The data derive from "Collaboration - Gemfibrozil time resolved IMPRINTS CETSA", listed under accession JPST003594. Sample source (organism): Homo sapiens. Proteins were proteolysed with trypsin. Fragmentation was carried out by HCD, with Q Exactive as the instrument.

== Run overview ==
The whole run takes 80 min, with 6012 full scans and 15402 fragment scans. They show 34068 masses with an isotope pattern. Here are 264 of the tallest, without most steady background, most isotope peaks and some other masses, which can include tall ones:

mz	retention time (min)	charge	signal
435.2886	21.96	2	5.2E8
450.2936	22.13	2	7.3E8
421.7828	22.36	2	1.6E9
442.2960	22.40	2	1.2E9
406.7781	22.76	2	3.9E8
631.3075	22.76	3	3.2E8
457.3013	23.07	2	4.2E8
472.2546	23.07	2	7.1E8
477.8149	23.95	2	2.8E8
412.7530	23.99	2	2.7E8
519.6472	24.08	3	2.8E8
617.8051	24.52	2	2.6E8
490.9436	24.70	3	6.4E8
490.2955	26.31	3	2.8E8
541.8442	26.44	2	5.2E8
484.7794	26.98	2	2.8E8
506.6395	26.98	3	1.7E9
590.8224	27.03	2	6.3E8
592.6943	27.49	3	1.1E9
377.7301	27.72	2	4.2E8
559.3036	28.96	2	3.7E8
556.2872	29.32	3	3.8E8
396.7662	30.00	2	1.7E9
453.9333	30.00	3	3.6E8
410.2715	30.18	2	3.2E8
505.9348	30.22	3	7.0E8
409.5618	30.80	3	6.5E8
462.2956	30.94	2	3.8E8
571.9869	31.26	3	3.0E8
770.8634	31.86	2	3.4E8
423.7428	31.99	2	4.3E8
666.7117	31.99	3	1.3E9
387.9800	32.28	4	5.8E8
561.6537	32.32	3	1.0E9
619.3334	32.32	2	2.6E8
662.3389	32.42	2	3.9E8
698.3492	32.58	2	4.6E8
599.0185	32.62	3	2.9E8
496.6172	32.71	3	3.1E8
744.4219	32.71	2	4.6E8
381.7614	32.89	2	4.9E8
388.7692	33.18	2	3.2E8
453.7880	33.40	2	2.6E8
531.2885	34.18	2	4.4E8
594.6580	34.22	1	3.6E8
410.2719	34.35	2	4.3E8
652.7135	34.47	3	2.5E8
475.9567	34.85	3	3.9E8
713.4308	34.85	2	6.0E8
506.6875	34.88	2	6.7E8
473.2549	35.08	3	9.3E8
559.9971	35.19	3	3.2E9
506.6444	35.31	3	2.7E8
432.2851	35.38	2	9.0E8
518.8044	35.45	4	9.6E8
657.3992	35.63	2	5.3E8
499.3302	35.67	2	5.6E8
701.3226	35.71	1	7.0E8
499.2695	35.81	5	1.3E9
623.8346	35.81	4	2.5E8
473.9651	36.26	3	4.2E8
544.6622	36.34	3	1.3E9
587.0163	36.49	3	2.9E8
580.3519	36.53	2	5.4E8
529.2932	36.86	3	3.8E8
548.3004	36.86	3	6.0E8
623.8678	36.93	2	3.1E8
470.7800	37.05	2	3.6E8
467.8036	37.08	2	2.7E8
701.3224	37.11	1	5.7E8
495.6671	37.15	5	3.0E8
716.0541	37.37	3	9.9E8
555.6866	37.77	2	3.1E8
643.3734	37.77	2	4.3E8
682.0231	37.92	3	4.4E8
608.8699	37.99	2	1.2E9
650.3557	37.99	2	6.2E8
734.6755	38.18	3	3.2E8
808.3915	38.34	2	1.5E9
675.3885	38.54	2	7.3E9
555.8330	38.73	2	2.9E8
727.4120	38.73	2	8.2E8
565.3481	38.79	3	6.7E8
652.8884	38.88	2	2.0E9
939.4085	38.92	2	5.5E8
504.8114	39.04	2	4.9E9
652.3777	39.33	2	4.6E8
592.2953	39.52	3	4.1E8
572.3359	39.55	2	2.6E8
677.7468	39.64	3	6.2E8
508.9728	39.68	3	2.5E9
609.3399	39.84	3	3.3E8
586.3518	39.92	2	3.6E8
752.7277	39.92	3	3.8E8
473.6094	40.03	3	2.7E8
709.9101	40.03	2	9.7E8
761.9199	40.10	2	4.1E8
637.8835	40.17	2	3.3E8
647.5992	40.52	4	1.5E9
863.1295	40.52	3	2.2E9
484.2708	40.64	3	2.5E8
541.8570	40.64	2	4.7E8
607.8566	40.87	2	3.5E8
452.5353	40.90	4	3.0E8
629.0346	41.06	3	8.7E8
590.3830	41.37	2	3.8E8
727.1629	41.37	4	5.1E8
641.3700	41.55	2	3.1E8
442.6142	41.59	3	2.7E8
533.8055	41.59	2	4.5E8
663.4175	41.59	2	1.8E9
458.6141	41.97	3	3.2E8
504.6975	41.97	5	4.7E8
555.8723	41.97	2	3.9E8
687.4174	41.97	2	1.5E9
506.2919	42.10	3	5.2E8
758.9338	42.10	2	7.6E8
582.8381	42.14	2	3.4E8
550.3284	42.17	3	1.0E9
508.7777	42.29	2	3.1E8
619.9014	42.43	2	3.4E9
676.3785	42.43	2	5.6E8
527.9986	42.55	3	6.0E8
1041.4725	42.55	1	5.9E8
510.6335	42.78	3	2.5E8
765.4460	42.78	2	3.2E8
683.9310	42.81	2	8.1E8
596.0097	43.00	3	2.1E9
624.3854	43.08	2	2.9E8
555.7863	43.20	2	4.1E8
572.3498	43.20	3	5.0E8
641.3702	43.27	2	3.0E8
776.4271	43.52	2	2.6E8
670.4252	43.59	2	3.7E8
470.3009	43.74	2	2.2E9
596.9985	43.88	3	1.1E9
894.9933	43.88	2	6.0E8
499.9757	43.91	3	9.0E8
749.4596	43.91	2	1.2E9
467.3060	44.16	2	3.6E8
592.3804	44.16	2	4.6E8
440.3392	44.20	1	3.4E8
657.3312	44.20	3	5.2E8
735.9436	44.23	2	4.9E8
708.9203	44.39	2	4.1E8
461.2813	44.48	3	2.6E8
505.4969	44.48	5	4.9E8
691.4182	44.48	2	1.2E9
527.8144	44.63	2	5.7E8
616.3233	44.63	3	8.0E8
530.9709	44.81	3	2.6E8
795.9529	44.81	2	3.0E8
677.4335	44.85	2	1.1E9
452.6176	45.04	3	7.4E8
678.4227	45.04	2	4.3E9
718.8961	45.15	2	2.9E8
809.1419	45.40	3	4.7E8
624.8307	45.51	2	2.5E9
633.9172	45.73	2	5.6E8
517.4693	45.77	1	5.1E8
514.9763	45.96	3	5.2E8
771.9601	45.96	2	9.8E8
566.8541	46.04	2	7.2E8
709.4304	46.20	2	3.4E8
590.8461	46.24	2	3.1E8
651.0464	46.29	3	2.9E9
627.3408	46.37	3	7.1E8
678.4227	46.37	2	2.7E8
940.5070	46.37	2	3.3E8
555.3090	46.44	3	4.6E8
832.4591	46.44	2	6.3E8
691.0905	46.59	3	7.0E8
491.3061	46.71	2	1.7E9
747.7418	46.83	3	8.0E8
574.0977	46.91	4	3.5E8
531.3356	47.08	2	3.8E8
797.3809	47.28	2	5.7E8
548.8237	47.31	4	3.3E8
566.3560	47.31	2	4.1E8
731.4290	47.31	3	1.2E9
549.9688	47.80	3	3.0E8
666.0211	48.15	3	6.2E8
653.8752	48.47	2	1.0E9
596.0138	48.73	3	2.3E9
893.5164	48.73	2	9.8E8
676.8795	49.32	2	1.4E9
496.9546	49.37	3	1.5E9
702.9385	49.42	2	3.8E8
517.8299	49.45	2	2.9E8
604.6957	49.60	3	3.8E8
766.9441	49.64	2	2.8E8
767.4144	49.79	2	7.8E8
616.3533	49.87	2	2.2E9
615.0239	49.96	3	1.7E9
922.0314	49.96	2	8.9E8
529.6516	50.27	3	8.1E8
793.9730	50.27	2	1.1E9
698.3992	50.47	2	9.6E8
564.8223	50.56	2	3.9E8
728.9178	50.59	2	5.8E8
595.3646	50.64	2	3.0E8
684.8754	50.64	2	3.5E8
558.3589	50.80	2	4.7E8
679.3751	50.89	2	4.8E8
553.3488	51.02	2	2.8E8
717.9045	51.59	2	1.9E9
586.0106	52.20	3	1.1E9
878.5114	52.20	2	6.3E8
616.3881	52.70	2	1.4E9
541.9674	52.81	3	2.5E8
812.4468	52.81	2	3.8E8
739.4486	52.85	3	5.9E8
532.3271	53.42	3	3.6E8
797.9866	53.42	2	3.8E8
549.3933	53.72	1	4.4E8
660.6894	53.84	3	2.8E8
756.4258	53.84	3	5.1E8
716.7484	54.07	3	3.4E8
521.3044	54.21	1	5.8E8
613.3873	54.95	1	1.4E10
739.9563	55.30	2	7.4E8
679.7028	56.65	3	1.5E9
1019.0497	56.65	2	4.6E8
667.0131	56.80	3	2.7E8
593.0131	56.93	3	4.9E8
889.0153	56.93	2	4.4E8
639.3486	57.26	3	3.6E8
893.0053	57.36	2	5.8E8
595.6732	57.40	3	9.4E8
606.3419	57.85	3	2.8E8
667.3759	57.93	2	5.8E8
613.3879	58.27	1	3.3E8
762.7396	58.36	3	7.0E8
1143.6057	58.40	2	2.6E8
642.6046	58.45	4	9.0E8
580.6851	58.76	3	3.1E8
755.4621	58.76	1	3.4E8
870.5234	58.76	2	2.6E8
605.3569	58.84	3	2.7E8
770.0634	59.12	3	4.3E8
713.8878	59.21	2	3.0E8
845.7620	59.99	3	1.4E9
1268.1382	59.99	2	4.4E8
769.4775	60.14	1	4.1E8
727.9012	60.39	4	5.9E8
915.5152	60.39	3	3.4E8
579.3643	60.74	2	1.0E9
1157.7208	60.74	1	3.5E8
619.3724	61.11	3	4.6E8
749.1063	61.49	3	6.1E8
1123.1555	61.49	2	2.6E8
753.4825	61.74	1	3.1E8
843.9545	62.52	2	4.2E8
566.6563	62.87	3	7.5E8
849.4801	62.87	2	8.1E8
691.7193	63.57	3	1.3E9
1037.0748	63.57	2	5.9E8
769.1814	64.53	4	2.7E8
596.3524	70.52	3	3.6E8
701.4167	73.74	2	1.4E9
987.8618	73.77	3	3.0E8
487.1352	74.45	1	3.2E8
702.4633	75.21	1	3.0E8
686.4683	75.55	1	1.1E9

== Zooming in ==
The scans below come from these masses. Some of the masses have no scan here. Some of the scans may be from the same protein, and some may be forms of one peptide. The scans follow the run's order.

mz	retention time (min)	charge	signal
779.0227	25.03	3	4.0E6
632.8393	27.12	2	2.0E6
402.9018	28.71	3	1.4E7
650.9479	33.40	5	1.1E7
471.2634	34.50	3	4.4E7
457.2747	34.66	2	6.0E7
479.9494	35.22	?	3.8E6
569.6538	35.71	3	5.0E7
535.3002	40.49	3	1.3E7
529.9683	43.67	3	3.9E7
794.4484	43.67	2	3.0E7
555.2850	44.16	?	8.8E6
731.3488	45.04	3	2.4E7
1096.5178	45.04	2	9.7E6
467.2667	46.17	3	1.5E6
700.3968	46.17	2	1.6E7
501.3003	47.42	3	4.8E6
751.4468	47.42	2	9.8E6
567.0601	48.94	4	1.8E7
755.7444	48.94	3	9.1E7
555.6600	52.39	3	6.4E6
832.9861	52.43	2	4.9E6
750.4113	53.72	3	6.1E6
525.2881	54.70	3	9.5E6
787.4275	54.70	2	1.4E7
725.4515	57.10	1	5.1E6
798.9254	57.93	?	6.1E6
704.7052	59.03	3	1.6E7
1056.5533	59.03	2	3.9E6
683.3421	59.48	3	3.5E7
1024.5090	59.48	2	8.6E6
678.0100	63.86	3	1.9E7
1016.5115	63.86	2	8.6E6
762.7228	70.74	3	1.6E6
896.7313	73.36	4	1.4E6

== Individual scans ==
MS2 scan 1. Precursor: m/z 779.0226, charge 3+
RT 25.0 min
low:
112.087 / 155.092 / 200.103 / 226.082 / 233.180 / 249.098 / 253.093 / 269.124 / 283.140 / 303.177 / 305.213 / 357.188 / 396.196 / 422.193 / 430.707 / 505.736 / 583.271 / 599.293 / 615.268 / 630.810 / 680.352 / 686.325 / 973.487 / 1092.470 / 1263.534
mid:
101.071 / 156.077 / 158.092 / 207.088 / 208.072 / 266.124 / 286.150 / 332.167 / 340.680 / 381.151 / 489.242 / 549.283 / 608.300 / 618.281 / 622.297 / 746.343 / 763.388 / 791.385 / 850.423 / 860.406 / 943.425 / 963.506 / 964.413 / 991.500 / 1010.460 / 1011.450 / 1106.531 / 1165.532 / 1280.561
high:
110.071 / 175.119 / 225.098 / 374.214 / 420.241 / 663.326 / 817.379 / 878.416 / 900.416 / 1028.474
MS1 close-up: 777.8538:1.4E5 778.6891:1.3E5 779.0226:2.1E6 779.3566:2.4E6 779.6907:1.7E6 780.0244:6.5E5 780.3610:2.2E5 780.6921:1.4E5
Candidates, best first: {"[TMTpro]-DENQSIN[Deamidated]HQM[Oxidation]AQEDAQR": "99%"}
Fragment matches: imm(Q) (101.071) | imm(H) (110.071) | imm(R-NH3) (112.087) | y1-NH3 (158.092) | y1 (175.119) | internal-AQ (200.103) | internal-N[Deamidated]H-CO (225.098) | internal-N[Deamidated]H (253.093) | internal-HQ (266.124) | y2-NH3 (286.150) | y2 (303.177) | intact tag (305.213) | y3-NH3 (357.188) | y3 (374.214) | internal-N[Deamidated]HQ (381.151) | b1 (420.241) | y4 (489.242) | b2 (549.283) | y10-CH4SO²⁺ (583.271) | y10²⁺ (615.268) | y5 (618.281) | b8²⁺ (622.297) | b3 (663.326) | b9²⁺ (686.325) | y6 (746.343) | a4 (763.388) | b4 (791.385) | y7 (817.379) | a5 (850.423) | b5-H2O (860.406) | b5 (878.416) | y8-CH4SO (900.416) | a6 (963.506) | y8 (964.413) | b6-H2O (973.487) | b6 (991.500) | y9-CH4SO (1028.474) | y9 (1092.470) | b7 (1106.531) | y10-CH4SO (1165.532) | y11-CH4SO (1280.561)

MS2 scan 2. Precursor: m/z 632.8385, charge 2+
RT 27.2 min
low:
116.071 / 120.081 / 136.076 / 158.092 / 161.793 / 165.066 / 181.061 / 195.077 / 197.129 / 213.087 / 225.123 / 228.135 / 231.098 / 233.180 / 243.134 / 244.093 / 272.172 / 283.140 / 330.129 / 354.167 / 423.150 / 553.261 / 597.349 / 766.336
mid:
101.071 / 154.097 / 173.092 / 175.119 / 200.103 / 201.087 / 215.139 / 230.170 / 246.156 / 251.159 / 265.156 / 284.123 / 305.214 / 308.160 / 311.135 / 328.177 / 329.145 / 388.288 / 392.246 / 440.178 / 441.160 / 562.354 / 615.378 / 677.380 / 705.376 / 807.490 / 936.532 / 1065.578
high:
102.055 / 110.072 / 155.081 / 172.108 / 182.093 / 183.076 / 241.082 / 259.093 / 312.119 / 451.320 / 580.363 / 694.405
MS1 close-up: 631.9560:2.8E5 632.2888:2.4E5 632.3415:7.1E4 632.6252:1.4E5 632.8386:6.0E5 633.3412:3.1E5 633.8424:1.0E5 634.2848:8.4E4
Candidates, best first: {"QAEELNEK[TMTpro]": "99%"}
Fragment matches: a1 (101.071) | imm(E) (102.055) | a2 (172.108) | internal-AE-CO (173.092) | b2-H2O (182.093) | b2-NH3 (183.076) | b2 (200.103) | internal-AE (201.087) | internal-EL-CO (215.139) | internal-EL-H2O (225.123) | internal-LN (228.135) | internal-EE-CO (231.098) | internal-EE-H2O (241.082) | internal-EL (243.134) | internal-NE (244.093) | internal-EE (259.093) | intact tag (305.214) | b3-H2O (311.135) | b3-NH3 (312.119) | b3 (329.145) | internal-AEE (330.129) | b4-H2O (440.178) | b4-NH3 (441.160) | y1 (451.320) | b5-H2O (553.261) | y2-H2O (562.354) | y2 (580.363) | y3-NH3 (677.380) | y3 (694.405) | y4 (807.490) | y5 (936.532) | y6 (1065.578)

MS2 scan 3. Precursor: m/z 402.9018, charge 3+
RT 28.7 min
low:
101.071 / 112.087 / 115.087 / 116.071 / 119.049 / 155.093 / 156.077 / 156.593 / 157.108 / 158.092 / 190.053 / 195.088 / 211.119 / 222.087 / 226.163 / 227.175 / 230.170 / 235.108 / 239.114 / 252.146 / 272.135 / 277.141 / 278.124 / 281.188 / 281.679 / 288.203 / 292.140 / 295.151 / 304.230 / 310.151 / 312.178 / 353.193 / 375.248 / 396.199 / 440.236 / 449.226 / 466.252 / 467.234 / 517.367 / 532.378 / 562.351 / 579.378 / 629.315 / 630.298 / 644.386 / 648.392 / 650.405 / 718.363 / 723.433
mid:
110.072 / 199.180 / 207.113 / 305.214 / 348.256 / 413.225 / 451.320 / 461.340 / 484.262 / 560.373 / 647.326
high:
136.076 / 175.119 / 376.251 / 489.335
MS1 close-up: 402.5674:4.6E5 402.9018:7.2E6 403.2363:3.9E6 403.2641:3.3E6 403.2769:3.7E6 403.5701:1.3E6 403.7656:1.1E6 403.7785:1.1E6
Candidates, best first: {"[TMTpro]-AIAYATHR": "99%"}
Fragment matches: imm(H) (110.072) | imm(R-NH3) (112.087) | imm(Y) (136.076) | y2²⁺ (156.593) | y1-H2O (157.108) | y1-NH3 (158.092) | y1 (175.119) | internal-AY-CO (207.113) | internal-TH-CO (211.119) | internal-AY (235.108) | internal-TH (239.114) | internal-ATH-H2O (292.140) | y2-NH3 (295.151) | intact tag (305.214) | internal-ATH (310.151) | y2 (312.178) | a1 (348.256) | b1 (376.251) | y3-NH3 (396.199) | y3 (413.225) | a2 (461.340) | y4-H2O (466.252) | y4-NH3 (467.234) | y4 (484.262) | b2 (489.335) | a3 (532.378) | b3 (560.373) | y5-H2O (629.315) | y5-NH3 (630.298) | y5 (647.326) | y6 (718.363) | b4 (723.433)

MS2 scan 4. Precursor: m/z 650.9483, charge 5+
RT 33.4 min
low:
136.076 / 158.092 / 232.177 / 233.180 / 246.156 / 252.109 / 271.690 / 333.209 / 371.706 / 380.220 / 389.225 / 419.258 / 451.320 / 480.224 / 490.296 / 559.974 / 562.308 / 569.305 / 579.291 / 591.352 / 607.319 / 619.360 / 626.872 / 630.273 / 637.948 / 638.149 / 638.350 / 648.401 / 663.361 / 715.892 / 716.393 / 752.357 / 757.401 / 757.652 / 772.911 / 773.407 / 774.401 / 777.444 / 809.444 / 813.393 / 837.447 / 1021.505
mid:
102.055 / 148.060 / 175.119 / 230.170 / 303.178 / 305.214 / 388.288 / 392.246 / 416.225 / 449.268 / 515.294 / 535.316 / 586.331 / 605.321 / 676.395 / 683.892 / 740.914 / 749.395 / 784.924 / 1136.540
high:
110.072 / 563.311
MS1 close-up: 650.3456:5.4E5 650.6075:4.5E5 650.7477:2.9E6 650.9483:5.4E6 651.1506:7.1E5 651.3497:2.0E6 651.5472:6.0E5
Candidates, best first: {"[TMTpro]-SGNLTEDDK[TMTpro]HNNAK[TMTpro]YAVSM[Oxidation]AR as its M+1 isotope": "99%"}
Fragment matches: imm(E) (102.055) | imm(H) (110.072) | imm(Y) (136.076) | y1-NH3 (158.092) | y1 (175.119) | y2 (246.156) | internal-HN (252.109) | intact tag (305.214) | b1 (392.246) | y4-CH4SO (416.225) | b2 (449.268) | y4 (480.224) | y5-CH4SO (515.294) | a3 (535.316) | b3 (563.311) | b10³⁺ (569.305) | y5 (579.291) | y6-CH4SO (586.331) | b11³⁺ (607.319) | precursor-CH4SO⁵⁺ (637.948) | precursor-CH4SO⁵⁺+i (638.149) | precursor-CH4SO⁵⁺+2i (638.350) | a4 (648.401) | internal-DDK[TMTpro] (663.361) | b4 (676.395) | y10-CH4SO²⁺ (683.892) | y10²⁺ (715.892) | y10²⁺+i (716.393) | y11-CH4SO²⁺ (740.914) | y7-CH4SO (749.395) | y11²⁺ (772.911) | y11²⁺+i (773.407) | b5 (777.444) | b9²⁺ (784.924) | y7 (813.393) | b7 (1021.505) | b8 (1136.540)

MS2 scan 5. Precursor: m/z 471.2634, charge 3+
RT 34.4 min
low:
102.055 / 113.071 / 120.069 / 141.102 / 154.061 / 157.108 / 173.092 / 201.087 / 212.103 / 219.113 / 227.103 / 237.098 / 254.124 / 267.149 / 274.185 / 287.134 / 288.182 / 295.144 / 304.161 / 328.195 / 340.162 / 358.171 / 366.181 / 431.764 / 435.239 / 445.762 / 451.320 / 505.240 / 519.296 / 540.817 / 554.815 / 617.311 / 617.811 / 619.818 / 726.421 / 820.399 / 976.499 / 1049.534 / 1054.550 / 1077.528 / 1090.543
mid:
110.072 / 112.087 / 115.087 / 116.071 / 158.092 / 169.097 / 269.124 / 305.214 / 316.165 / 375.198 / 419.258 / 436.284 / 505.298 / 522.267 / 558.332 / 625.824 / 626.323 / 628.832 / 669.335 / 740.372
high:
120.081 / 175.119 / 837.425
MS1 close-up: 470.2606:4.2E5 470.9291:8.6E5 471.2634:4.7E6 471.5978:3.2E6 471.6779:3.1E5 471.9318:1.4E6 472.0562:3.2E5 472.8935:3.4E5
Candidates, best first: {"[TMTpro]-NRPAFFAER": "99%"}
Fragment matches: imm(E) (102.055) | imm(R-NH3) (112.087) | imm(F) (120.081) | internal-PA-CO (141.102) | y1-H2O (157.108) | y1-NH3 (158.092) | internal-PA (169.097) | internal-AE-CO (173.092) | y1 (175.119) | internal-AE (201.087) | internal-AF (219.113) | internal-FF-CO (267.149) | y2-NH3 (287.134) | b2²⁺ (288.182) | internal-FF (295.144) | y2 (304.161) | intact tag (305.214) | internal-PAF (316.165) | b3-NH3²⁺ (328.195) | y3-NH3 (358.171) | internal-AFF (366.181) | y3 (375.198) | b1 (419.258) | b5²⁺ (445.762) | y4-NH3 (505.240) | b6²⁺ (519.296) | y4 (522.267) | b7²⁺ (554.815) | b2-NH3 (558.332) | y5 (669.335) | b4-NH3 (726.421) | y6 (740.372) | y7-NH3 (820.399) | y7 (837.425) | y8-NH3 (976.499)

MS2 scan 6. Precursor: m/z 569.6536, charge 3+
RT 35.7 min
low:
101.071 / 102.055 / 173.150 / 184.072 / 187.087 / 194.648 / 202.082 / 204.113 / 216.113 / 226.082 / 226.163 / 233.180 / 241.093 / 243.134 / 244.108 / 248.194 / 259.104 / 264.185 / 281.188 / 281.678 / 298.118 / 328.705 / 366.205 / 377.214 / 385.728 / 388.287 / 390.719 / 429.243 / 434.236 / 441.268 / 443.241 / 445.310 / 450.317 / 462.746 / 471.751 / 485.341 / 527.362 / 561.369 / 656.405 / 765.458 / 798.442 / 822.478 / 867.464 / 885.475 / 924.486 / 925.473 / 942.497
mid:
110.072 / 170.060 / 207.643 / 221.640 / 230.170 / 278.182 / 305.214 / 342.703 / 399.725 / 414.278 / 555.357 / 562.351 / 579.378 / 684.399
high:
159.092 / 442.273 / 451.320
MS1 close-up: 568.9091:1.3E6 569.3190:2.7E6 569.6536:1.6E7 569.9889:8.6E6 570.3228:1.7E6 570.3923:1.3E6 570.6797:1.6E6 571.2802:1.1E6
Candidates, best first: {"[TMTpro]-HLENSGWQK[TMTpro]": "99%"}
Fragment matches: imm(Q) (101.071) | imm(E) (102.055) | imm(H) (110.072) | imm(W) (159.092) | internal-NS-H2O (184.072) | internal-NS (202.082) | internal-GW-CO (216.113) | b1²⁺ (221.640) | y1²⁺ (226.163) | internal-NSG-H2O (241.093) | internal-LE (243.134) | internal-GW (244.108) | internal-NSG (259.104) | b2²⁺ (278.182) | y2-NH3²⁺ (281.678) | intact tag (305.214) | b3²⁺ (342.703) | b4-H2O²⁺ (390.719) | b4²⁺ (399.725) | a1 (414.278) | b5-H2O²⁺ (434.236) | b1 (442.273) | b5²⁺ (443.241) | y1 (451.320) | b6-H2O²⁺ (462.746) | b6²⁺ (471.751) | a2 (527.362) | b2 (555.357) | y2-H2O (561.369) | y2-NH3 (562.351) | y2 (579.378) | a3 (656.405) | b3 (684.399) | y3 (765.458) | b4 (798.442) | y4 (822.478) | b5-H2O (867.464) | b5 (885.475) | b6-H2O (924.486) | b6-NH3 (925.473) | b6 (942.497)

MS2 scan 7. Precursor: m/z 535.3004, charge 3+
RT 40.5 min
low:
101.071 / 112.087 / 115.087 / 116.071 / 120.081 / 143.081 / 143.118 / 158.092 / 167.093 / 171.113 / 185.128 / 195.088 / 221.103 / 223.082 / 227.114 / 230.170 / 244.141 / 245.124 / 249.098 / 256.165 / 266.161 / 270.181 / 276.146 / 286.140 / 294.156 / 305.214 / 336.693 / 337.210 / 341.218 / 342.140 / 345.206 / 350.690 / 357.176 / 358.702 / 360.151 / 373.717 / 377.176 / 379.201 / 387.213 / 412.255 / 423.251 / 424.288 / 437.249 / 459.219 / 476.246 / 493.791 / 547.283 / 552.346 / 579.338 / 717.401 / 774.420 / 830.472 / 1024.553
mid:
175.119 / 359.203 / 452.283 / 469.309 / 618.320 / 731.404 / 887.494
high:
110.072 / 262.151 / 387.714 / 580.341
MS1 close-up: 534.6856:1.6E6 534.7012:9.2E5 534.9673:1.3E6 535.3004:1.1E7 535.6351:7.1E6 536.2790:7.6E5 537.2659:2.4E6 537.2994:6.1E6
Candidates, best first: {"[TMTpro]-FQHGVIAAVDSR": "99%"}
Fragment matches: imm(Q) (101.071) | imm(H) (110.072) | imm(R-NH3) (112.087) | internal-AA-CO (115.087) | imm(F) (120.081) | internal-AA (143.081) | internal-AV-CO (143.118) | y1-NH3 (158.092) | internal-HG-CO (167.093) | internal-AV (171.113) | y1 (175.119) | internal-IA (185.128) | internal-HG (195.088) | y2-H2O (244.141) | y2-NH3 (245.124) | internal-IAA (256.165) | y2 (262.151) | internal-GVI (270.181) | internal-AVD (286.140) | internal-HGV (294.156) | intact tag (305.214) | internal-GVIA (341.218) | b3-NH3²⁺ (350.690) | internal-AAVD (357.176) | b3²⁺ (359.203) | y3-NH3 (360.151) | y3 (377.176) | b4-NH3²⁺ (379.201) | b4²⁺ (387.714) | a1 (424.288) | b5²⁺ (437.249) | b1 (452.283) | y4-NH3 (459.219) | y4 (476.246) | b6²⁺ (493.791) | y5 (547.283) | a2 (552.346) | b2 (580.341) | y6 (618.320) | b3 (717.401) | y7 (731.404) | b4 (774.420) | y8 (830.472) | y9 (887.494) | y10 (1024.553)

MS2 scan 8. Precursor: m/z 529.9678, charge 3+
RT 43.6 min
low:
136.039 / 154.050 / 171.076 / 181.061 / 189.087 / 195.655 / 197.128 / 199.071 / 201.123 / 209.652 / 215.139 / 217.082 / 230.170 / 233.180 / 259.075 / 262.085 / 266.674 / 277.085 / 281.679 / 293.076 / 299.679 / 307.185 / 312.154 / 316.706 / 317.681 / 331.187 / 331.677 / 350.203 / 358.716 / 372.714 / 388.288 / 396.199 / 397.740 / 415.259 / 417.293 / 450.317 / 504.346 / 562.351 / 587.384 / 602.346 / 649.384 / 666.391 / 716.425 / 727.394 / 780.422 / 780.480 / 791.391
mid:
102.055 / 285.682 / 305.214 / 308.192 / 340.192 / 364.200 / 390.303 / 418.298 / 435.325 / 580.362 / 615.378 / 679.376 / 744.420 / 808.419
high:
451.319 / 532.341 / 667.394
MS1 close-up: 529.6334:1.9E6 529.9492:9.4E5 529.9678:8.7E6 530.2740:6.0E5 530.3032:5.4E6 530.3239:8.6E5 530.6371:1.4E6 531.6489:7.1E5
Candidates, best first: {"[TMTpro]-LNM[Oxidation]ELSEK[TMTpro]": "99%"}
Fragment matches: imm(E) (102.055) | internal-SE-CO (189.087) | internal-SE-H2O (199.071) | internal-LS (201.123) | internal-SE (217.082) | internal-M[Oxidation]E-H2O (259.075) | internal-NM[Oxidation] (262.085) | internal-M[Oxidation]E (277.085) | y2-H2O²⁺ (281.679) | intact tag (305.214) | a1 (390.303) | b1 (418.298) | y1 (451.319) | a2 (504.346) | b2 (532.341) | y2-H2O (562.351) | y2 (580.362) | b3-CH4SO (615.378) | y3-H2O (649.384) | y3 (667.394) | b3 (679.376) | b4-CH4SO (744.420) | a4 (780.422) | y4 (780.480) | b4-NH3 (791.391) | b4 (808.419)

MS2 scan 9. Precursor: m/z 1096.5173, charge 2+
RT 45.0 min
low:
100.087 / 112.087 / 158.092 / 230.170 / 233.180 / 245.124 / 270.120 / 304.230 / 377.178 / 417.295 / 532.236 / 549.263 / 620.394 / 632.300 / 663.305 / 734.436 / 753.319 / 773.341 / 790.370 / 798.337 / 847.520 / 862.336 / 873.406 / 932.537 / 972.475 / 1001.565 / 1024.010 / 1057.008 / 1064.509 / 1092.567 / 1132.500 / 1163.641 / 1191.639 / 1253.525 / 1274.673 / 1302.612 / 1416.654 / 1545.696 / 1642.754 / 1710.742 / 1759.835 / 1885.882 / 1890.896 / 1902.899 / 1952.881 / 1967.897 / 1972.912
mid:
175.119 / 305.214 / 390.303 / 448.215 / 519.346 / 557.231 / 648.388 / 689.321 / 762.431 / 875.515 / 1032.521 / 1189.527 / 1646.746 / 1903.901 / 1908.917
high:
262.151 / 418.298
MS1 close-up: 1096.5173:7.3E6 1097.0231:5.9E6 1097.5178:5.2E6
Candidates, best first: {"[TMTpro]-ITENIGC[Carbamidomethyl]VM[Oxidation]TGM[Oxidation]TADSR": "99%"}
Fragment matches: imm(R-NH3) (112.087) | y1-NH3 (158.092) | y1 (175.119) | y2-NH3 (245.124) | y2 (262.151) | intact tag (305.214) | y3 (377.178) | a1 (390.303) | b1 (418.298) | y4 (448.215) | b2 (519.346) | y5-NH3 (532.236) | y5 (549.263) | a3 (620.394) | y6-CH4SO (632.300) | b3 (648.388) | y7-CH4SO (689.321) | a4 (734.436) | y7 (753.319) | b4 (762.431) | y8-CH4SO (790.370) | a5 (847.520) | b5 (875.515) | b6 (932.537) | b7 (1092.567) | a8 (1163.641) | b8 (1191.639) | y12-CH4SO (1253.525) | b9-CH4SO (1274.673) | y16-CH4SO (1710.742)

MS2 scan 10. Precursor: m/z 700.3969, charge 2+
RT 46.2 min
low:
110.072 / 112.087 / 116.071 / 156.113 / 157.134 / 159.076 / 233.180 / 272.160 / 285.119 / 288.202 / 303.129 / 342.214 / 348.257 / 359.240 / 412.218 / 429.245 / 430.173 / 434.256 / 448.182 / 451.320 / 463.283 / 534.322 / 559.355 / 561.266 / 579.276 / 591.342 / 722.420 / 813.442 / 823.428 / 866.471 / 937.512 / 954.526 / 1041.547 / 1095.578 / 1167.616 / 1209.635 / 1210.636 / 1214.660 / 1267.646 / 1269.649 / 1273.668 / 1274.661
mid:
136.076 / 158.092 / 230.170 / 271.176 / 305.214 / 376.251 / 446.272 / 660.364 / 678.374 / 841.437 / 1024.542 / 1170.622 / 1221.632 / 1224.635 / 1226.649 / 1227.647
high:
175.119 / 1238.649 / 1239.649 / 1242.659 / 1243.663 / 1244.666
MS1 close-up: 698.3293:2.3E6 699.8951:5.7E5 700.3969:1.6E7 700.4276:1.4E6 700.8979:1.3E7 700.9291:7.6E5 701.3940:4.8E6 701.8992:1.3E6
Candidates, best first: {"[TMTpro]-ASAGSYISALR": "99%"}
Fragment matches: imm(R-NH3) (112.087) | imm(Y) (136.076) | y1-NH3 (158.092) | y1 (175.119) | y2-NH3 (271.176) | internal-ISA (272.160) | y2 (288.202) | internal-SAGS (303.129) | intact tag (305.214) | y3-NH3 (342.214) | a1 (348.257) | y3 (359.240) | b1 (376.251) | y4-NH3 (429.245) | y4 (446.272) | b2 (463.283) | b3 (534.322) | y5 (559.355) | b4 (591.342) | b5-H2O (660.364) | b5 (678.374) | y6 (722.420) | a6 (813.442) | b6-H2O (823.428) | b6 (841.437) | y8 (866.471) | y9 (937.512) | b7 (954.526) | y10 (1024.542) | b8 (1041.547)

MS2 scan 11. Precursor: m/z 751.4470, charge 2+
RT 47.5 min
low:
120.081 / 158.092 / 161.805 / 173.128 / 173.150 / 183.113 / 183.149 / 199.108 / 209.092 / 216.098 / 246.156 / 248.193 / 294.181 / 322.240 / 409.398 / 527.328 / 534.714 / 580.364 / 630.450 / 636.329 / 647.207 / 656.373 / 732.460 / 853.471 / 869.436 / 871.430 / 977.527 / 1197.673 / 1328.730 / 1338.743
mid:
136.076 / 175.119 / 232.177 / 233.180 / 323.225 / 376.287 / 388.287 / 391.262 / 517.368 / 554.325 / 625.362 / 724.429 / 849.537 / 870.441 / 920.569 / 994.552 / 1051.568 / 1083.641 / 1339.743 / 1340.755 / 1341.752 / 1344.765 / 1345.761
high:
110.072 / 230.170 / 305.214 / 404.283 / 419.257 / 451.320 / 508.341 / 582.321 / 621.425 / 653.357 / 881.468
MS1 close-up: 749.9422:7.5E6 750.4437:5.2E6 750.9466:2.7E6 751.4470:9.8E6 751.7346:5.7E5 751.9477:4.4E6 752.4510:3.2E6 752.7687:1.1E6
Candidates, best first: {"[TMTpro]-NYAVELGK[TMTpro]": "99%"}
Fragment matches: imm(Y) (136.076) | intact tag (305.214) | a1 (391.262) | b1 (419.257) | y1 (451.320) | y2 (508.341) | a2 (554.325) | b2 (582.321) | y3 (621.425) | a3 (625.362) | b3-NH3 (636.329) | b3 (653.357) | y4-H2O (732.460) | y5 (849.537) | a5 (853.471) | b5 (881.468) | y6 (920.569) | b6-NH3 (977.527) | b6 (994.552) | b7 (1051.568) | y7 (1083.641)

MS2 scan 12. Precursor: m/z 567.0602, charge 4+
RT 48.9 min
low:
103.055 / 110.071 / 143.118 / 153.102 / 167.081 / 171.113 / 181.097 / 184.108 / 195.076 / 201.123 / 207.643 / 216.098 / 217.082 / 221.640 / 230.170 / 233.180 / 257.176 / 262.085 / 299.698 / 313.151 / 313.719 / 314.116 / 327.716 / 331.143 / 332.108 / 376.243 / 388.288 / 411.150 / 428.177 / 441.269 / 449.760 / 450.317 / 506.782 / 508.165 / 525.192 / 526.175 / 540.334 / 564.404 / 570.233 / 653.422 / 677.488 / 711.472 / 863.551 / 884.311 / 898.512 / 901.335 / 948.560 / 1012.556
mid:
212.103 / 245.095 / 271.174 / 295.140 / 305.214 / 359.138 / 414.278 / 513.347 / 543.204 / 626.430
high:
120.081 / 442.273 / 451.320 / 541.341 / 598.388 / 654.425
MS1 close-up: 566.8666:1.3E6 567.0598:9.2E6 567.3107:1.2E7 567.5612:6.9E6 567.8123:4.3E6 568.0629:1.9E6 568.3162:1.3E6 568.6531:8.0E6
Candidates, best first: {"[TMTpro]-HVIPM[Oxidation]NPNTDDLFK[TMTpro]": "99%"}
Fragment matches: imm(H) (110.071) | imm(F) (120.081) | internal-NP-CO (184.108) | internal-NP (212.103) | internal-NT (216.098) | internal-TD (217.082) | b1²⁺ (221.640) | internal-PM[Oxidation] (245.095) | internal-M[Oxidation]N (262.085) | b2²⁺ (271.174) | internal-PNT-H2O (295.140) | y2²⁺ (299.698) | intact tag (305.214) | internal-PNT (313.151) | b3²⁺ (327.716) | internal-TDD (332.108) | internal-PM[Oxidation]N (359.138) | b4²⁺ (376.243) | a1 (414.278) | internal-PNTD (428.177) | b1 (442.273) | b5²⁺ (449.760) | y1 (451.320) | b6²⁺ (506.782) | a2 (513.347) | b2 (541.341) | internal-PNTDD (543.204) | internal-PM[Oxidation]NPN (570.233) | y2 (598.388) | a3 (626.430) | b3 (654.425) | y3 (711.472) | b5 (898.512) | b6-CH4SO (948.560) | b6 (1012.556)

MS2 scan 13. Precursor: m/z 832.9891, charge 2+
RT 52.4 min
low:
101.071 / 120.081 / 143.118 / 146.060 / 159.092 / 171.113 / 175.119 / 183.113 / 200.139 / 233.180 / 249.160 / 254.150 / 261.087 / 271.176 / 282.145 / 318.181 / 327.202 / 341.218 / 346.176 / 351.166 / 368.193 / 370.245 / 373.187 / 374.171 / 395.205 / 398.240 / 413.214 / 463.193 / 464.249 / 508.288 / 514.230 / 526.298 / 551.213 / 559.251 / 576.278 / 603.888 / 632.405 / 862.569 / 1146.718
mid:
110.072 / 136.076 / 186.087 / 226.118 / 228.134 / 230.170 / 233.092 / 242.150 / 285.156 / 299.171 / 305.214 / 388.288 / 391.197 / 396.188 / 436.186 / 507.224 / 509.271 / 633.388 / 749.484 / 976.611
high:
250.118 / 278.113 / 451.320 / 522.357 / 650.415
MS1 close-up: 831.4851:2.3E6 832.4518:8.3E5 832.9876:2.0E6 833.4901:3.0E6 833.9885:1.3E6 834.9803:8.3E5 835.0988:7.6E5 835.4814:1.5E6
Candidates, best first: {"NYIQGINLVQAK[TMTpro]": "99%"}
Fragment matches: imm(Q) (101.071) | imm(Y) (136.076) | internal-GI-CO (143.118) | internal-GI (171.113) | internal-QG (186.087) | internal-IN-CO (200.139) | internal-IN (228.134) | internal-IQ (242.150) | a2 (250.118) | b2-NH3 (261.087) | b2 (278.113) | internal-GIN (285.156) | internal-IQG (299.171) | intact tag (305.214) | internal-NLV (327.202) | internal-INL (341.218) | b3-H2O (373.187) | b3-NH3 (374.171) | b3 (391.197) | internal-GINL (398.240) | internal-QGIN (413.214) | y1 (451.320) | y2 (522.357) | b5-NH3 (559.251) | b5 (576.278) | y3-H2O (632.405) | y3-NH3 (633.388) | y3 (650.415) | y4 (749.484) | y5 (862.569) | y6 (976.611) | y8 (1146.718)

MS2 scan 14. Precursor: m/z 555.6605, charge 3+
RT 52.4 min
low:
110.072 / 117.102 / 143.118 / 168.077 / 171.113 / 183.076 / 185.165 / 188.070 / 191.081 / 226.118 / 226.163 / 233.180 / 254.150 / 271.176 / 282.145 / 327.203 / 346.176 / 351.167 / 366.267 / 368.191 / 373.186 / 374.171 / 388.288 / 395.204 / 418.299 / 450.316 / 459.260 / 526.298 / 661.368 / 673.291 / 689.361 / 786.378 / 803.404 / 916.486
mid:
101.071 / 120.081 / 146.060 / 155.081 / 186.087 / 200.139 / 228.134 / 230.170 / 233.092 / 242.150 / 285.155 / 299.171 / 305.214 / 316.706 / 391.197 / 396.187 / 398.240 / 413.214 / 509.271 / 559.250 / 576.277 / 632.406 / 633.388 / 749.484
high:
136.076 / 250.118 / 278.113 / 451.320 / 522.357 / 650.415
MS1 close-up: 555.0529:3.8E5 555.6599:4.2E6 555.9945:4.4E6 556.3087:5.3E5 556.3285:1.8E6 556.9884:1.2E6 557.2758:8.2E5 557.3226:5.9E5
The same neutral mass as scan 13, at another charge and at about the same time. Recurring here: scan 13's b2, b3, b5, y1, y2, y3 and y4.
Candidates, best first: {"NYIQGINLVQAK[TMTpro]": "99%"}
Fragment matches: imm(Q) (101.071) | imm(Y) (136.076) | internal-GI-CO (143.118) | internal-GI (171.113) | internal-QG (186.087) | internal-IN-CO (200.139) | y1²⁺ (226.163) | internal-IN (228.134) | internal-IQ (242.150) | a2 (250.118) | b2 (278.113) | internal-GIN (285.155) | internal-IQG (299.171) | intact tag (305.214) | internal-NLV (327.203) | b3-H2O (373.186) | b3-NH3 (374.171) | b3 (391.197) | internal-GINL (398.240) | internal-QGIN (413.214) | y1 (451.320) | y2 (522.357) | b5-NH3 (559.250) | b5 (576.277) | y3-H2O (632.406) | y3-NH3 (633.388) | y3 (650.415) | a6 (661.368) | b6 (689.361) | y4 (749.484) | b7-NH3 (786.378) | b7 (803.404) | b8 (916.486)

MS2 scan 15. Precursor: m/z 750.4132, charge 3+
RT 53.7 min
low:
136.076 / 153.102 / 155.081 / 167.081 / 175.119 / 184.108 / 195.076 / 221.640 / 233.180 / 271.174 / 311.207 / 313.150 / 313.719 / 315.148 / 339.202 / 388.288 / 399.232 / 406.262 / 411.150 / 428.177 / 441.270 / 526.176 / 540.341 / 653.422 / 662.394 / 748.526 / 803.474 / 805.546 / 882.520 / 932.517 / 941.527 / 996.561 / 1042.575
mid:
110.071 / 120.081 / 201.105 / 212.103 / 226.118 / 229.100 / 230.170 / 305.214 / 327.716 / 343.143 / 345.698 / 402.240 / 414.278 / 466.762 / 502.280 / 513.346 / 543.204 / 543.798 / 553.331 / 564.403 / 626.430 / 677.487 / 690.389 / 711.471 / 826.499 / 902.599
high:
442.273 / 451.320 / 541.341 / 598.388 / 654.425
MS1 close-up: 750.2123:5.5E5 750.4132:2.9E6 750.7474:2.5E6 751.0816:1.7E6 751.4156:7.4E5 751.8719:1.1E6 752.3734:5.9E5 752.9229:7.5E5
Compared with scan 12, the neutral mass is about 15.99 Da lighter. The peaks in common include scan 12's b1²⁺, b2, b2²⁺, b3, b3²⁺, y1, y2 and y3. Moved by the same mass: that scan's b5 to 882.520, b6 to 996.561.
Candidates, best first: {"[TMTpro]-HVIPMNPNTDDLFK[TMTpro]": "99%"}
Fragment matches: imm(H) (110.071) | imm(F) (120.081) | internal-NP-CO (184.108) | internal-PM-CO (201.105) | internal-NP (212.103) | b1²⁺ (221.640) | internal-PM (229.100) | b2²⁺ (271.174) | intact tag (305.214) | internal-PNT (313.150) | b3²⁺ (327.716) | internal-PMN (343.143) | a1 (414.278) | internal-PNTD (428.177) | b1 (442.273) | y1 (451.320) | a2 (513.346) | b2 (541.341) | internal-PNTDD (543.204) | y2 (598.388) | a3 (626.430) | b3 (654.425) | y3 (711.471) | y4 (826.499) | b5 (882.520) | y5 (941.527) | b6 (996.561) | y6 (1042.575)

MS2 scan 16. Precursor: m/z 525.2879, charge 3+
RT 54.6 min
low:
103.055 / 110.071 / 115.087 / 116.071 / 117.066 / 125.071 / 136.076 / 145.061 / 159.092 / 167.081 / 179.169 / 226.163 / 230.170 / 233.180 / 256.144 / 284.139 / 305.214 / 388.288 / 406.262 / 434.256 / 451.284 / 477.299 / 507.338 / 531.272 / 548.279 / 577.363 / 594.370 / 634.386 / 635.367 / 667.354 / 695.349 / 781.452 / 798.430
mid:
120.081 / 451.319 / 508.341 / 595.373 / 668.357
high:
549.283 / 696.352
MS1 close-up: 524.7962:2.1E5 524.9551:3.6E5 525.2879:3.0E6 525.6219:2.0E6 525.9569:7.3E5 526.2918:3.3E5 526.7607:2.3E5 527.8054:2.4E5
Candidates, best first: {"[TMTpro]-EDFPWSGK[TMTpro]": "99%"}
Fragment matches: internal-SG-CO (117.066) | imm(F) (120.081) | internal-SG (145.061) | imm(W) (159.092) | y1²⁺ (226.163) | internal-PW-CO (256.144) | internal-PW (284.139) | intact tag (305.214) | a1 (406.262) | b1 (434.256) | y1 (451.319) | y2 (508.341) | b2-H2O (531.272) | b2 (549.283) | y3-H2O (577.363) | y3 (595.373) | a3 (668.357) | b3 (696.352) | y4 (781.452)

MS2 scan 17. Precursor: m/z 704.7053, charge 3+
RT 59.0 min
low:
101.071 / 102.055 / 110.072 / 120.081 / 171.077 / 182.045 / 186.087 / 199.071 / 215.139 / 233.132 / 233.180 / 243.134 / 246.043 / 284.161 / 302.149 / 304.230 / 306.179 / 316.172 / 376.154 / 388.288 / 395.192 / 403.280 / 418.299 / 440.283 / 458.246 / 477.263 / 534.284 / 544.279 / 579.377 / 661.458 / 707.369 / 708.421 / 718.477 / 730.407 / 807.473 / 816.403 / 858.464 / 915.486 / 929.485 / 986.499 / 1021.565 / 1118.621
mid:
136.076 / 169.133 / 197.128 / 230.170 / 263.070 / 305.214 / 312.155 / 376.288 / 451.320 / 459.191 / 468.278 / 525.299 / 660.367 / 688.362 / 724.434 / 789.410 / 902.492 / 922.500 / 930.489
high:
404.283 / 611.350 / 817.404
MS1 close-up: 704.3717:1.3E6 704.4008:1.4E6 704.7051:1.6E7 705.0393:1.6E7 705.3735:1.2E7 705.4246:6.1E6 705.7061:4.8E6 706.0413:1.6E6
Candidates, best first: {"[TMTpro]-YGYEIPVDM[Oxidation]LC[Carbamidomethyl]K[TMTpro]": "99%"}
Fragment matches: imm(E) (102.055) | imm(Y) (136.076) | internal-PV-CO (169.133) | internal-PV (197.128) | internal-EI-CO (215.139) | internal-EI (243.134) | internal-DM[Oxidation] (263.070) | intact tag (305.214) | y2²⁺ (306.179) | internal-PVD (312.155) | internal-DM[Oxidation]L (376.154) | a1 (440.283) | y1 (451.320) | internal-PVDM[Oxidation] (459.191) | b1 (468.278) | b2 (525.299) | y6-H2O²⁺ (534.284) | y2 (611.350) | a3 (660.367) | b3 (688.362) | y3 (724.434) | a4 (789.410) | y4-CH4SO (807.473) | b4 (817.404) | a5 (902.492) | y5-CH4SO (922.500) | b5 (930.489) | y5 (986.499) | y6-CH4SO (1021.565) | y7-CH4SO (1118.621)
Probably mixed in: [TMTpro]-GDGPVQGIINFEQK[TMTpro]/3 at m/z 704.06, with b2 (477.263) | y2 (579.377) | y3 (708.421) | b5 (730.407) | b6 (858.464) | b7 (915.486)

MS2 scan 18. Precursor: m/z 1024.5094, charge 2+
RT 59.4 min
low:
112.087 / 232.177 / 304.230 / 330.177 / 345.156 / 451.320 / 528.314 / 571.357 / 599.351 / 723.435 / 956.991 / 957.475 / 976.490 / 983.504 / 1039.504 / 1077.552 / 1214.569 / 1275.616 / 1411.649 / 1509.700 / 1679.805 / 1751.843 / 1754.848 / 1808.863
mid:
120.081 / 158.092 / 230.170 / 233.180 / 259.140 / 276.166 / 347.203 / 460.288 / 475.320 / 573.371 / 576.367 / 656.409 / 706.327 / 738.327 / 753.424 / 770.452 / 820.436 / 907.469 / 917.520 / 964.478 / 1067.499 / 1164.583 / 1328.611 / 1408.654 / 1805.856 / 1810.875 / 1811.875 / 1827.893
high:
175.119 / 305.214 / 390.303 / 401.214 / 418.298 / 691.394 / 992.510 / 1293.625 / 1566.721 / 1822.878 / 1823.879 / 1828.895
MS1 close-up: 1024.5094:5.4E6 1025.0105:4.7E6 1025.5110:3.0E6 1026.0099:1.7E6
Candidates, best first: {"[TMTpro]-LGTDESC[Carbamidomethyl]FNM[Oxidation]ILATR": "99%"}
Fragment matches: imm(R-NH3) (112.087) | imm(F) (120.081) | y1-NH3 (158.092) | y1 (175.119) | y2-NH3 (259.140) | y2 (276.166) | intact tag (305.214) | y3-NH3 (330.177) | y3 (347.203) | a1 (390.303) | b1 (418.298) | y4 (460.288) | b2 (475.320) | y5 (573.371) | b3 (576.367) | y6-CH4SO (656.409) | b4 (691.394) | y7-CH4SO (770.452) | b5 (820.436) | b6 (907.469) | y8-CH4SO (917.520) | precursor-CH4SO²⁺ (992.510) | a7 (1039.504) | b7 (1067.499) | y9-CH4SO (1077.552) | y10-CH4SO (1164.583) | b8 (1214.569) | y11-CH4SO (1293.625) | b9 (1328.611) | y12-CH4SO (1408.654) | b10-CH4SO (1411.649) | y13-CH4SO (1509.700) | y14-CH4SO (1566.721) | b13-H2O (1754.848)

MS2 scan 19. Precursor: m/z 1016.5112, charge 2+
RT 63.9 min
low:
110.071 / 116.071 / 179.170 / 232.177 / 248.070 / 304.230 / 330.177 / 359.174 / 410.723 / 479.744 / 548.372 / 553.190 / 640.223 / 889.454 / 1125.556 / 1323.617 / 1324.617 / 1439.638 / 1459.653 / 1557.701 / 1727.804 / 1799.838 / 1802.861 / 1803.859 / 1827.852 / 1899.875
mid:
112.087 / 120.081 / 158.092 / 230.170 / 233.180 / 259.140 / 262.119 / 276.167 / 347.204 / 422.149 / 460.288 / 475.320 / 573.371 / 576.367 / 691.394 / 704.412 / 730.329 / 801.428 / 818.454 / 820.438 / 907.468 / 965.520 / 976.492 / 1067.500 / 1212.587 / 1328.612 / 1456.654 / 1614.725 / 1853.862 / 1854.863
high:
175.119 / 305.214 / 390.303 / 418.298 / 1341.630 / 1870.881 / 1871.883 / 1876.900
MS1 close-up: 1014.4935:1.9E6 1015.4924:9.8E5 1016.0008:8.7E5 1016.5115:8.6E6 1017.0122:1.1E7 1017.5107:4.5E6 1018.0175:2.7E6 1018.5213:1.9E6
Against scan 18, this peptide measures about 16.00 Da lighter. Recurring here: scan 18's b6, b7, b9, y1, y2, y3, y4 and y5.
Candidates, best first: {"[TMTpro]-LGTDESC[Carbamidomethyl]FNMILATR": "99%"}
Fragment matches: imm(R-NH3) (112.087) | imm(F) (120.081) | y1-NH3 (158.092) | y1 (175.119) | internal-SC[Carbamidomethyl] (248.070) | y2-NH3 (259.140) | internal-FN (262.119) | y2 (276.167) | intact tag (305.214) | y3-NH3 (330.177) | y3 (347.204) | internal-NMI (359.174) | a1 (390.303) | b1 (418.298) | internal-C[Carbamidomethyl]FN (422.149) | y4 (460.288) | b2 (475.320) | a3 (548.372) | internal-C[Carbamidomethyl]FNM (553.190) | y5 (573.371) | b3 (576.367) | b4 (691.394) | y6 (704.412) | y7-NH3 (801.428) | y7 (818.454) | b5 (820.438) | b6-H2O (889.454) | b6 (907.468) | y8 (965.520) | b7 (1067.500) | y9 (1125.556) | y10 (1212.587) | y11-H2O (1323.617) | y11-H2O+i (1324.617) | b9 (1328.612) | y11 (1341.630) | y12-NH3 (1439.638) | y12 (1456.654) | b10 (1459.653) | y13 (1557.701) | y14 (1614.725)

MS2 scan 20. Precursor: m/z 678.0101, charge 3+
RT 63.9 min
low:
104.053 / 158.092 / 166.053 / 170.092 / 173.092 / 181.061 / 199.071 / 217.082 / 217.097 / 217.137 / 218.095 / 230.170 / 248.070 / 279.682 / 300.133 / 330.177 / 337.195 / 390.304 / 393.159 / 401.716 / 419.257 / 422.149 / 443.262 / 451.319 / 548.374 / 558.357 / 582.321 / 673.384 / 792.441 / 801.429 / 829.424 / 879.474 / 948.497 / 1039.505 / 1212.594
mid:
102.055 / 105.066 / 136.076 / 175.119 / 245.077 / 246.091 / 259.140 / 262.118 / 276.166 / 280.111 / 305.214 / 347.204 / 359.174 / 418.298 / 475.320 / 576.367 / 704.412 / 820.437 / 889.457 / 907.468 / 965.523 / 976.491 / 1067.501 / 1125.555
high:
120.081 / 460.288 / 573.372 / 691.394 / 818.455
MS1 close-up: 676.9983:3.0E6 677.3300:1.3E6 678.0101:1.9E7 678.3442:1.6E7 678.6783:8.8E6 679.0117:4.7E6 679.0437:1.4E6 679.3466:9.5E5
Same neutral mass as scan 19, at another charge and at about the same time. Recurring here: that scan's y3, y4, y5, y6, y7, y8, y9 and y10.
Candidates, best first: {"[TMTpro]-LGTDESC[Carbamidomethyl]FNMILATR": "99%"}
Fragment matches: imm(E) (102.055) | imm(M) (104.053) | imm(F) (120.081) | y1-NH3 (158.092) | internal-AT (173.092) | y1 (175.119) | internal-TD-H2O (199.071) | internal-TD (217.082) | internal-NM-CO (218.095) | internal-DE (245.077) | internal-NM (246.091) | internal-SC[Carbamidomethyl] (248.070) | y2-NH3 (259.140) | internal-FN (262.118) | y2 (276.166) | intact tag (305.214) | y3-NH3 (330.177) | y3 (347.204) | internal-NMI (359.174) | a1 (390.304) | internal-FNM (393.159) | b1 (418.298) | internal-C[Carbamidomethyl]FN (422.149) | y4-NH3 (443.262) | y4 (460.288) | b2 (475.320) | a3 (548.374) | b3-H2O (558.357) | y5 (573.372) | b3 (576.367) | b4-H2O (673.384) | b4 (691.394) | y6 (704.412) | a5 (792.441) | y7-NH3 (801.429) | y7 (818.455) | b5 (820.437) | a6 (879.474) | b6-H2O (889.457) | b6 (907.468) | y8-NH3 (948.497) | y8 (965.523) | a7 (1039.505) | b7 (1067.501) | y9 (1125.555) | y10 (1212.594)

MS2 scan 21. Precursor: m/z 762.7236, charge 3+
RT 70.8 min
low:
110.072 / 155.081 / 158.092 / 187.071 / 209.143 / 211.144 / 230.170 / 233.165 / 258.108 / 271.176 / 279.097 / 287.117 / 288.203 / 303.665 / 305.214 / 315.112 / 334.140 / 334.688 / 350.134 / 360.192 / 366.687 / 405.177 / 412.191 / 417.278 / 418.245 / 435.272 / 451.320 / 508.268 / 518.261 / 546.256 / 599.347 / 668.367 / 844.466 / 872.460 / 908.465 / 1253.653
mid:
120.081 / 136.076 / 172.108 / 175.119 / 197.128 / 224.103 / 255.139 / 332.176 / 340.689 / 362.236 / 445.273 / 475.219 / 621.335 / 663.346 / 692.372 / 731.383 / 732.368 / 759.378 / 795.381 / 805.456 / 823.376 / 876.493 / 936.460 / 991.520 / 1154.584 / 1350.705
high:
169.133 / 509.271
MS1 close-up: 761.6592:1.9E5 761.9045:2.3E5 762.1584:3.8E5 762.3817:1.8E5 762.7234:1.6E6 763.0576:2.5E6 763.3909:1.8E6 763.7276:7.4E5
Candidates, best first: {"[TMTpro]-GM[Oxidation]PGC[Carbamidomethyl]LPVYDALAGEFIR": "99%"}
Fragment matches: imm(F) (120.081) | imm(Y) (136.076) | internal-PG (155.081) | y1-NH3 (158.092) | internal-PV-CO (169.133) | y1 (175.119) | internal-DA (187.071) | internal-PV (197.128) | internal-LP (211.144) | internal-AGE (258.108) | y2-NH3 (271.176) | internal-YD (279.097) | y2 (288.203) | intact tag (305.214) | internal-PGC[Carbamidomethyl] (315.112) | internal-GEF (334.140) | internal-YDA (350.134) | internal-PVY (360.192) | b1 (362.236) | internal-AGEF (405.177) | y3-NH3 (418.245) | y3 (435.272) | b2-CH4SO (445.273) | internal-PVYD (475.219) | b2 (509.271) | internal-PVYDA (546.256) | b4-CH4SO (599.347) | y5 (621.335) | b4 (663.346) | y6 (692.372) | b5-CH4SO (759.378) | a5 (795.381) | y7 (805.456) | b5 (823.376) | b6-CH4SO (872.460) | y8 (876.493) | a6 (908.465) | b6 (936.460) | y9 (991.520) | y10 (1154.584) | y11 (1253.653) | y12 (1350.705)

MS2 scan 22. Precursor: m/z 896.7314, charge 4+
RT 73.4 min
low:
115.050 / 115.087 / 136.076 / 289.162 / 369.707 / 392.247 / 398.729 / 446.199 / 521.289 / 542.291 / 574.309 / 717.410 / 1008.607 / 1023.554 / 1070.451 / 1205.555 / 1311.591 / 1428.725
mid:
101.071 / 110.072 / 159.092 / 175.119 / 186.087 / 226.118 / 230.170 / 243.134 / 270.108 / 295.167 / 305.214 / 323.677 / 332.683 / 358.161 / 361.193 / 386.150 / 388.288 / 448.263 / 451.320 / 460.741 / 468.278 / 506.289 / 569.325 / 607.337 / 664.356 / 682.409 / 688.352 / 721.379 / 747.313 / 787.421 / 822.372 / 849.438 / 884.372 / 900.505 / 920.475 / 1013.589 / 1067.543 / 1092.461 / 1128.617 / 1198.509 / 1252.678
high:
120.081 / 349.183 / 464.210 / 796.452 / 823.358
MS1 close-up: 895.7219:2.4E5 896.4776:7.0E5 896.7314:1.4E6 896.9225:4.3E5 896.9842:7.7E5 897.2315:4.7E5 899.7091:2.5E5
Candidates, best first: {"[TMTpro]-YTLNVLEDLGDGQK[TMTpro]ANDDIIVNWVNR as its M+1 isotope": "99%"}
Fragment matches: imm(Q) (101.071) | imm(Y) (136.076) | imm(W) (159.092) | y1 (175.119) | y2 (289.162) | intact tag (305.214) | internal-LED (358.161) | b1 (468.278) | b2 (569.325) | y4 (574.309) | b3 (682.409) | y5 (688.352) | y6 (787.421) | b4 (796.452) | y7 (900.505) | b6 (1008.607) | y8 (1013.589) | y15²⁺ (1023.554) | y9 (1128.617) | b8 (1252.678) | y12 (1428.725)

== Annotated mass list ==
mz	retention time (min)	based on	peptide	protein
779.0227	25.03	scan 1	[TMTpro]-DENQSIN[Deamidated]HQM[Oxidation]AQEDAQR	ANXA7
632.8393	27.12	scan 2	QAEELNEK[TMTpro]	RECQL
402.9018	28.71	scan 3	[TMTpro]-AIAYATHR	PSMB8
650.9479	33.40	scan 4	[TMTpro]-SGNLTEDDK[TMTpro]HNNAK[TMTpro]YAVSM[Oxidation]AR as its M+1 isotope	PLS3
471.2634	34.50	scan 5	[TMTpro]-NRPAFFAER	ANXA7
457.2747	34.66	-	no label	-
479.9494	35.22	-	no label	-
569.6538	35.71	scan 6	[TMTpro]-HLENSGWQK[TMTpro]	PLS3
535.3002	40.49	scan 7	[TMTpro]-FQHGVIAAVDSR	PSMB8
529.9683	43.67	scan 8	[TMTpro]-LNM[Oxidation]ELSEK[TMTpro]	ERP29
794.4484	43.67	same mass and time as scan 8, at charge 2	[TMTpro]-LNM[Oxidation]ELSEK[TMTpro]	ERP29
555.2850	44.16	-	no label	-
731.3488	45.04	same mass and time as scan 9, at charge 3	[TMTpro]-ITENIGC[Carbamidomethyl]VM[Oxidation]TGM[Oxidation]TADSR	PSMA6
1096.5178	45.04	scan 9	[TMTpro]-ITENIGC[Carbamidomethyl]VM[Oxidation]TGM[Oxidation]TADSR	PSMA6
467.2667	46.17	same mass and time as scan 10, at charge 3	[TMTpro]-ASAGSYISALR	PSMB8
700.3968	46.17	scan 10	[TMTpro]-ASAGSYISALR	PSMB8
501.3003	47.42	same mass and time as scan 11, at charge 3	[TMTpro]-NYAVELGK[TMTpro]	PLS3 (or a close relative)
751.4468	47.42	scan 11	[TMTpro]-NYAVELGK[TMTpro]	PLS3 (or a close relative)
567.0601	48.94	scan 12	[TMTpro]-HVIPM[Oxidation]NPNTDDLFK[TMTpro]	PLS3
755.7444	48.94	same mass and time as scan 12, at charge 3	[TMTpro]-HVIPM[Oxidation]NPNTDDLFK[TMTpro]	PLS3
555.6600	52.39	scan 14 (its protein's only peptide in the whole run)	NYIQGINLVQAK[TMTpro]	MRPL12 (rests on one peptide)
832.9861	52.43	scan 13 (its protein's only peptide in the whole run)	NYIQGINLVQAK[TMTpro]	MRPL12 (rests on one peptide)
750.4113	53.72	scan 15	[TMTpro]-HVIPMNPNTDDLFK[TMTpro]	PLS3
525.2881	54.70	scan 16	[TMTpro]-EDFPWSGK[TMTpro]	RECQL
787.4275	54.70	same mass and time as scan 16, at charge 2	[TMTpro]-EDFPWSGK[TMTpro]	RECQL
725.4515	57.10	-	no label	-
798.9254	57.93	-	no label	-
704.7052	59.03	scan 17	[TMTpro]-YGYEIPVDM[Oxidation]LC[Carbamidomethyl]K[TMTpro]	PSMA6
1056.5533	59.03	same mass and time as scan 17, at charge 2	[TMTpro]-YGYEIPVDM[Oxidation]LC[Carbamidomethyl]K[TMTpro]	PSMA6
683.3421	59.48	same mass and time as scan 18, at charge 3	[TMTpro]-LGTDESC[Carbamidomethyl]FNM[Oxidation]ILATR	ANXA7
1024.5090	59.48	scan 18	[TMTpro]-LGTDESC[Carbamidomethyl]FNM[Oxidation]ILATR	ANXA7
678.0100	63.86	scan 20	[TMTpro]-LGTDESC[Carbamidomethyl]FNMILATR	ANXA7
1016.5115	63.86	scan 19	[TMTpro]-LGTDESC[Carbamidomethyl]FNMILATR	ANXA7
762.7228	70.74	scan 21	[TMTpro]-GM[Oxidation]PGC[Carbamidomethyl]LPVYDALAGEFIR	ERP29
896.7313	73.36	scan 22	[TMTpro]-YTLNVLEDLGDGQK[TMTpro]ANDDIIVNWVNR as its M+1 isotope	PLS3

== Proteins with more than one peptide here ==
- Scans 1, 5, 18, 19 and 20: 3 peptides of Annexin A7 (ANXA7, P20073). These scans cover residues 332-348, 357-371 and 416-424 of its 488 residues.
- Scans 2 and 16: 2 peptides of ATP-dependent DNA helicase Q1 (RECQL, P46063). These scans cover residues 71-78 and 502-509 of its 649 residues.
- Scans 3, 7 and 10: 3 peptides of Proteasome subunit beta type-8 (PSMB8, P28062). These scans cover residues 80-102 and 231-238 of its 276 residues.
- Scans 4, 6, 11, 12, 15 and 22: 5 peptides of Plastin-3 (PLS3, P13797). These scans cover residues 145-158, 280-288, 464-471, 505-530 and 574-594 of its 630 residues. 1 of the peptides could also come from a close relative.
- Scans 8 and 21: 2 peptides of Endoplasmic reticulum resident protein 29 (ERP29, P30040). These scans cover residues 100-107 and 153-170 of its 261 residues.
- Scans 9 and 17: 2 peptides of Proteasome subunit alpha type-6 (PSMA6, P60900). These scans cover residues 72-88 and 105-116 of its 246 residues.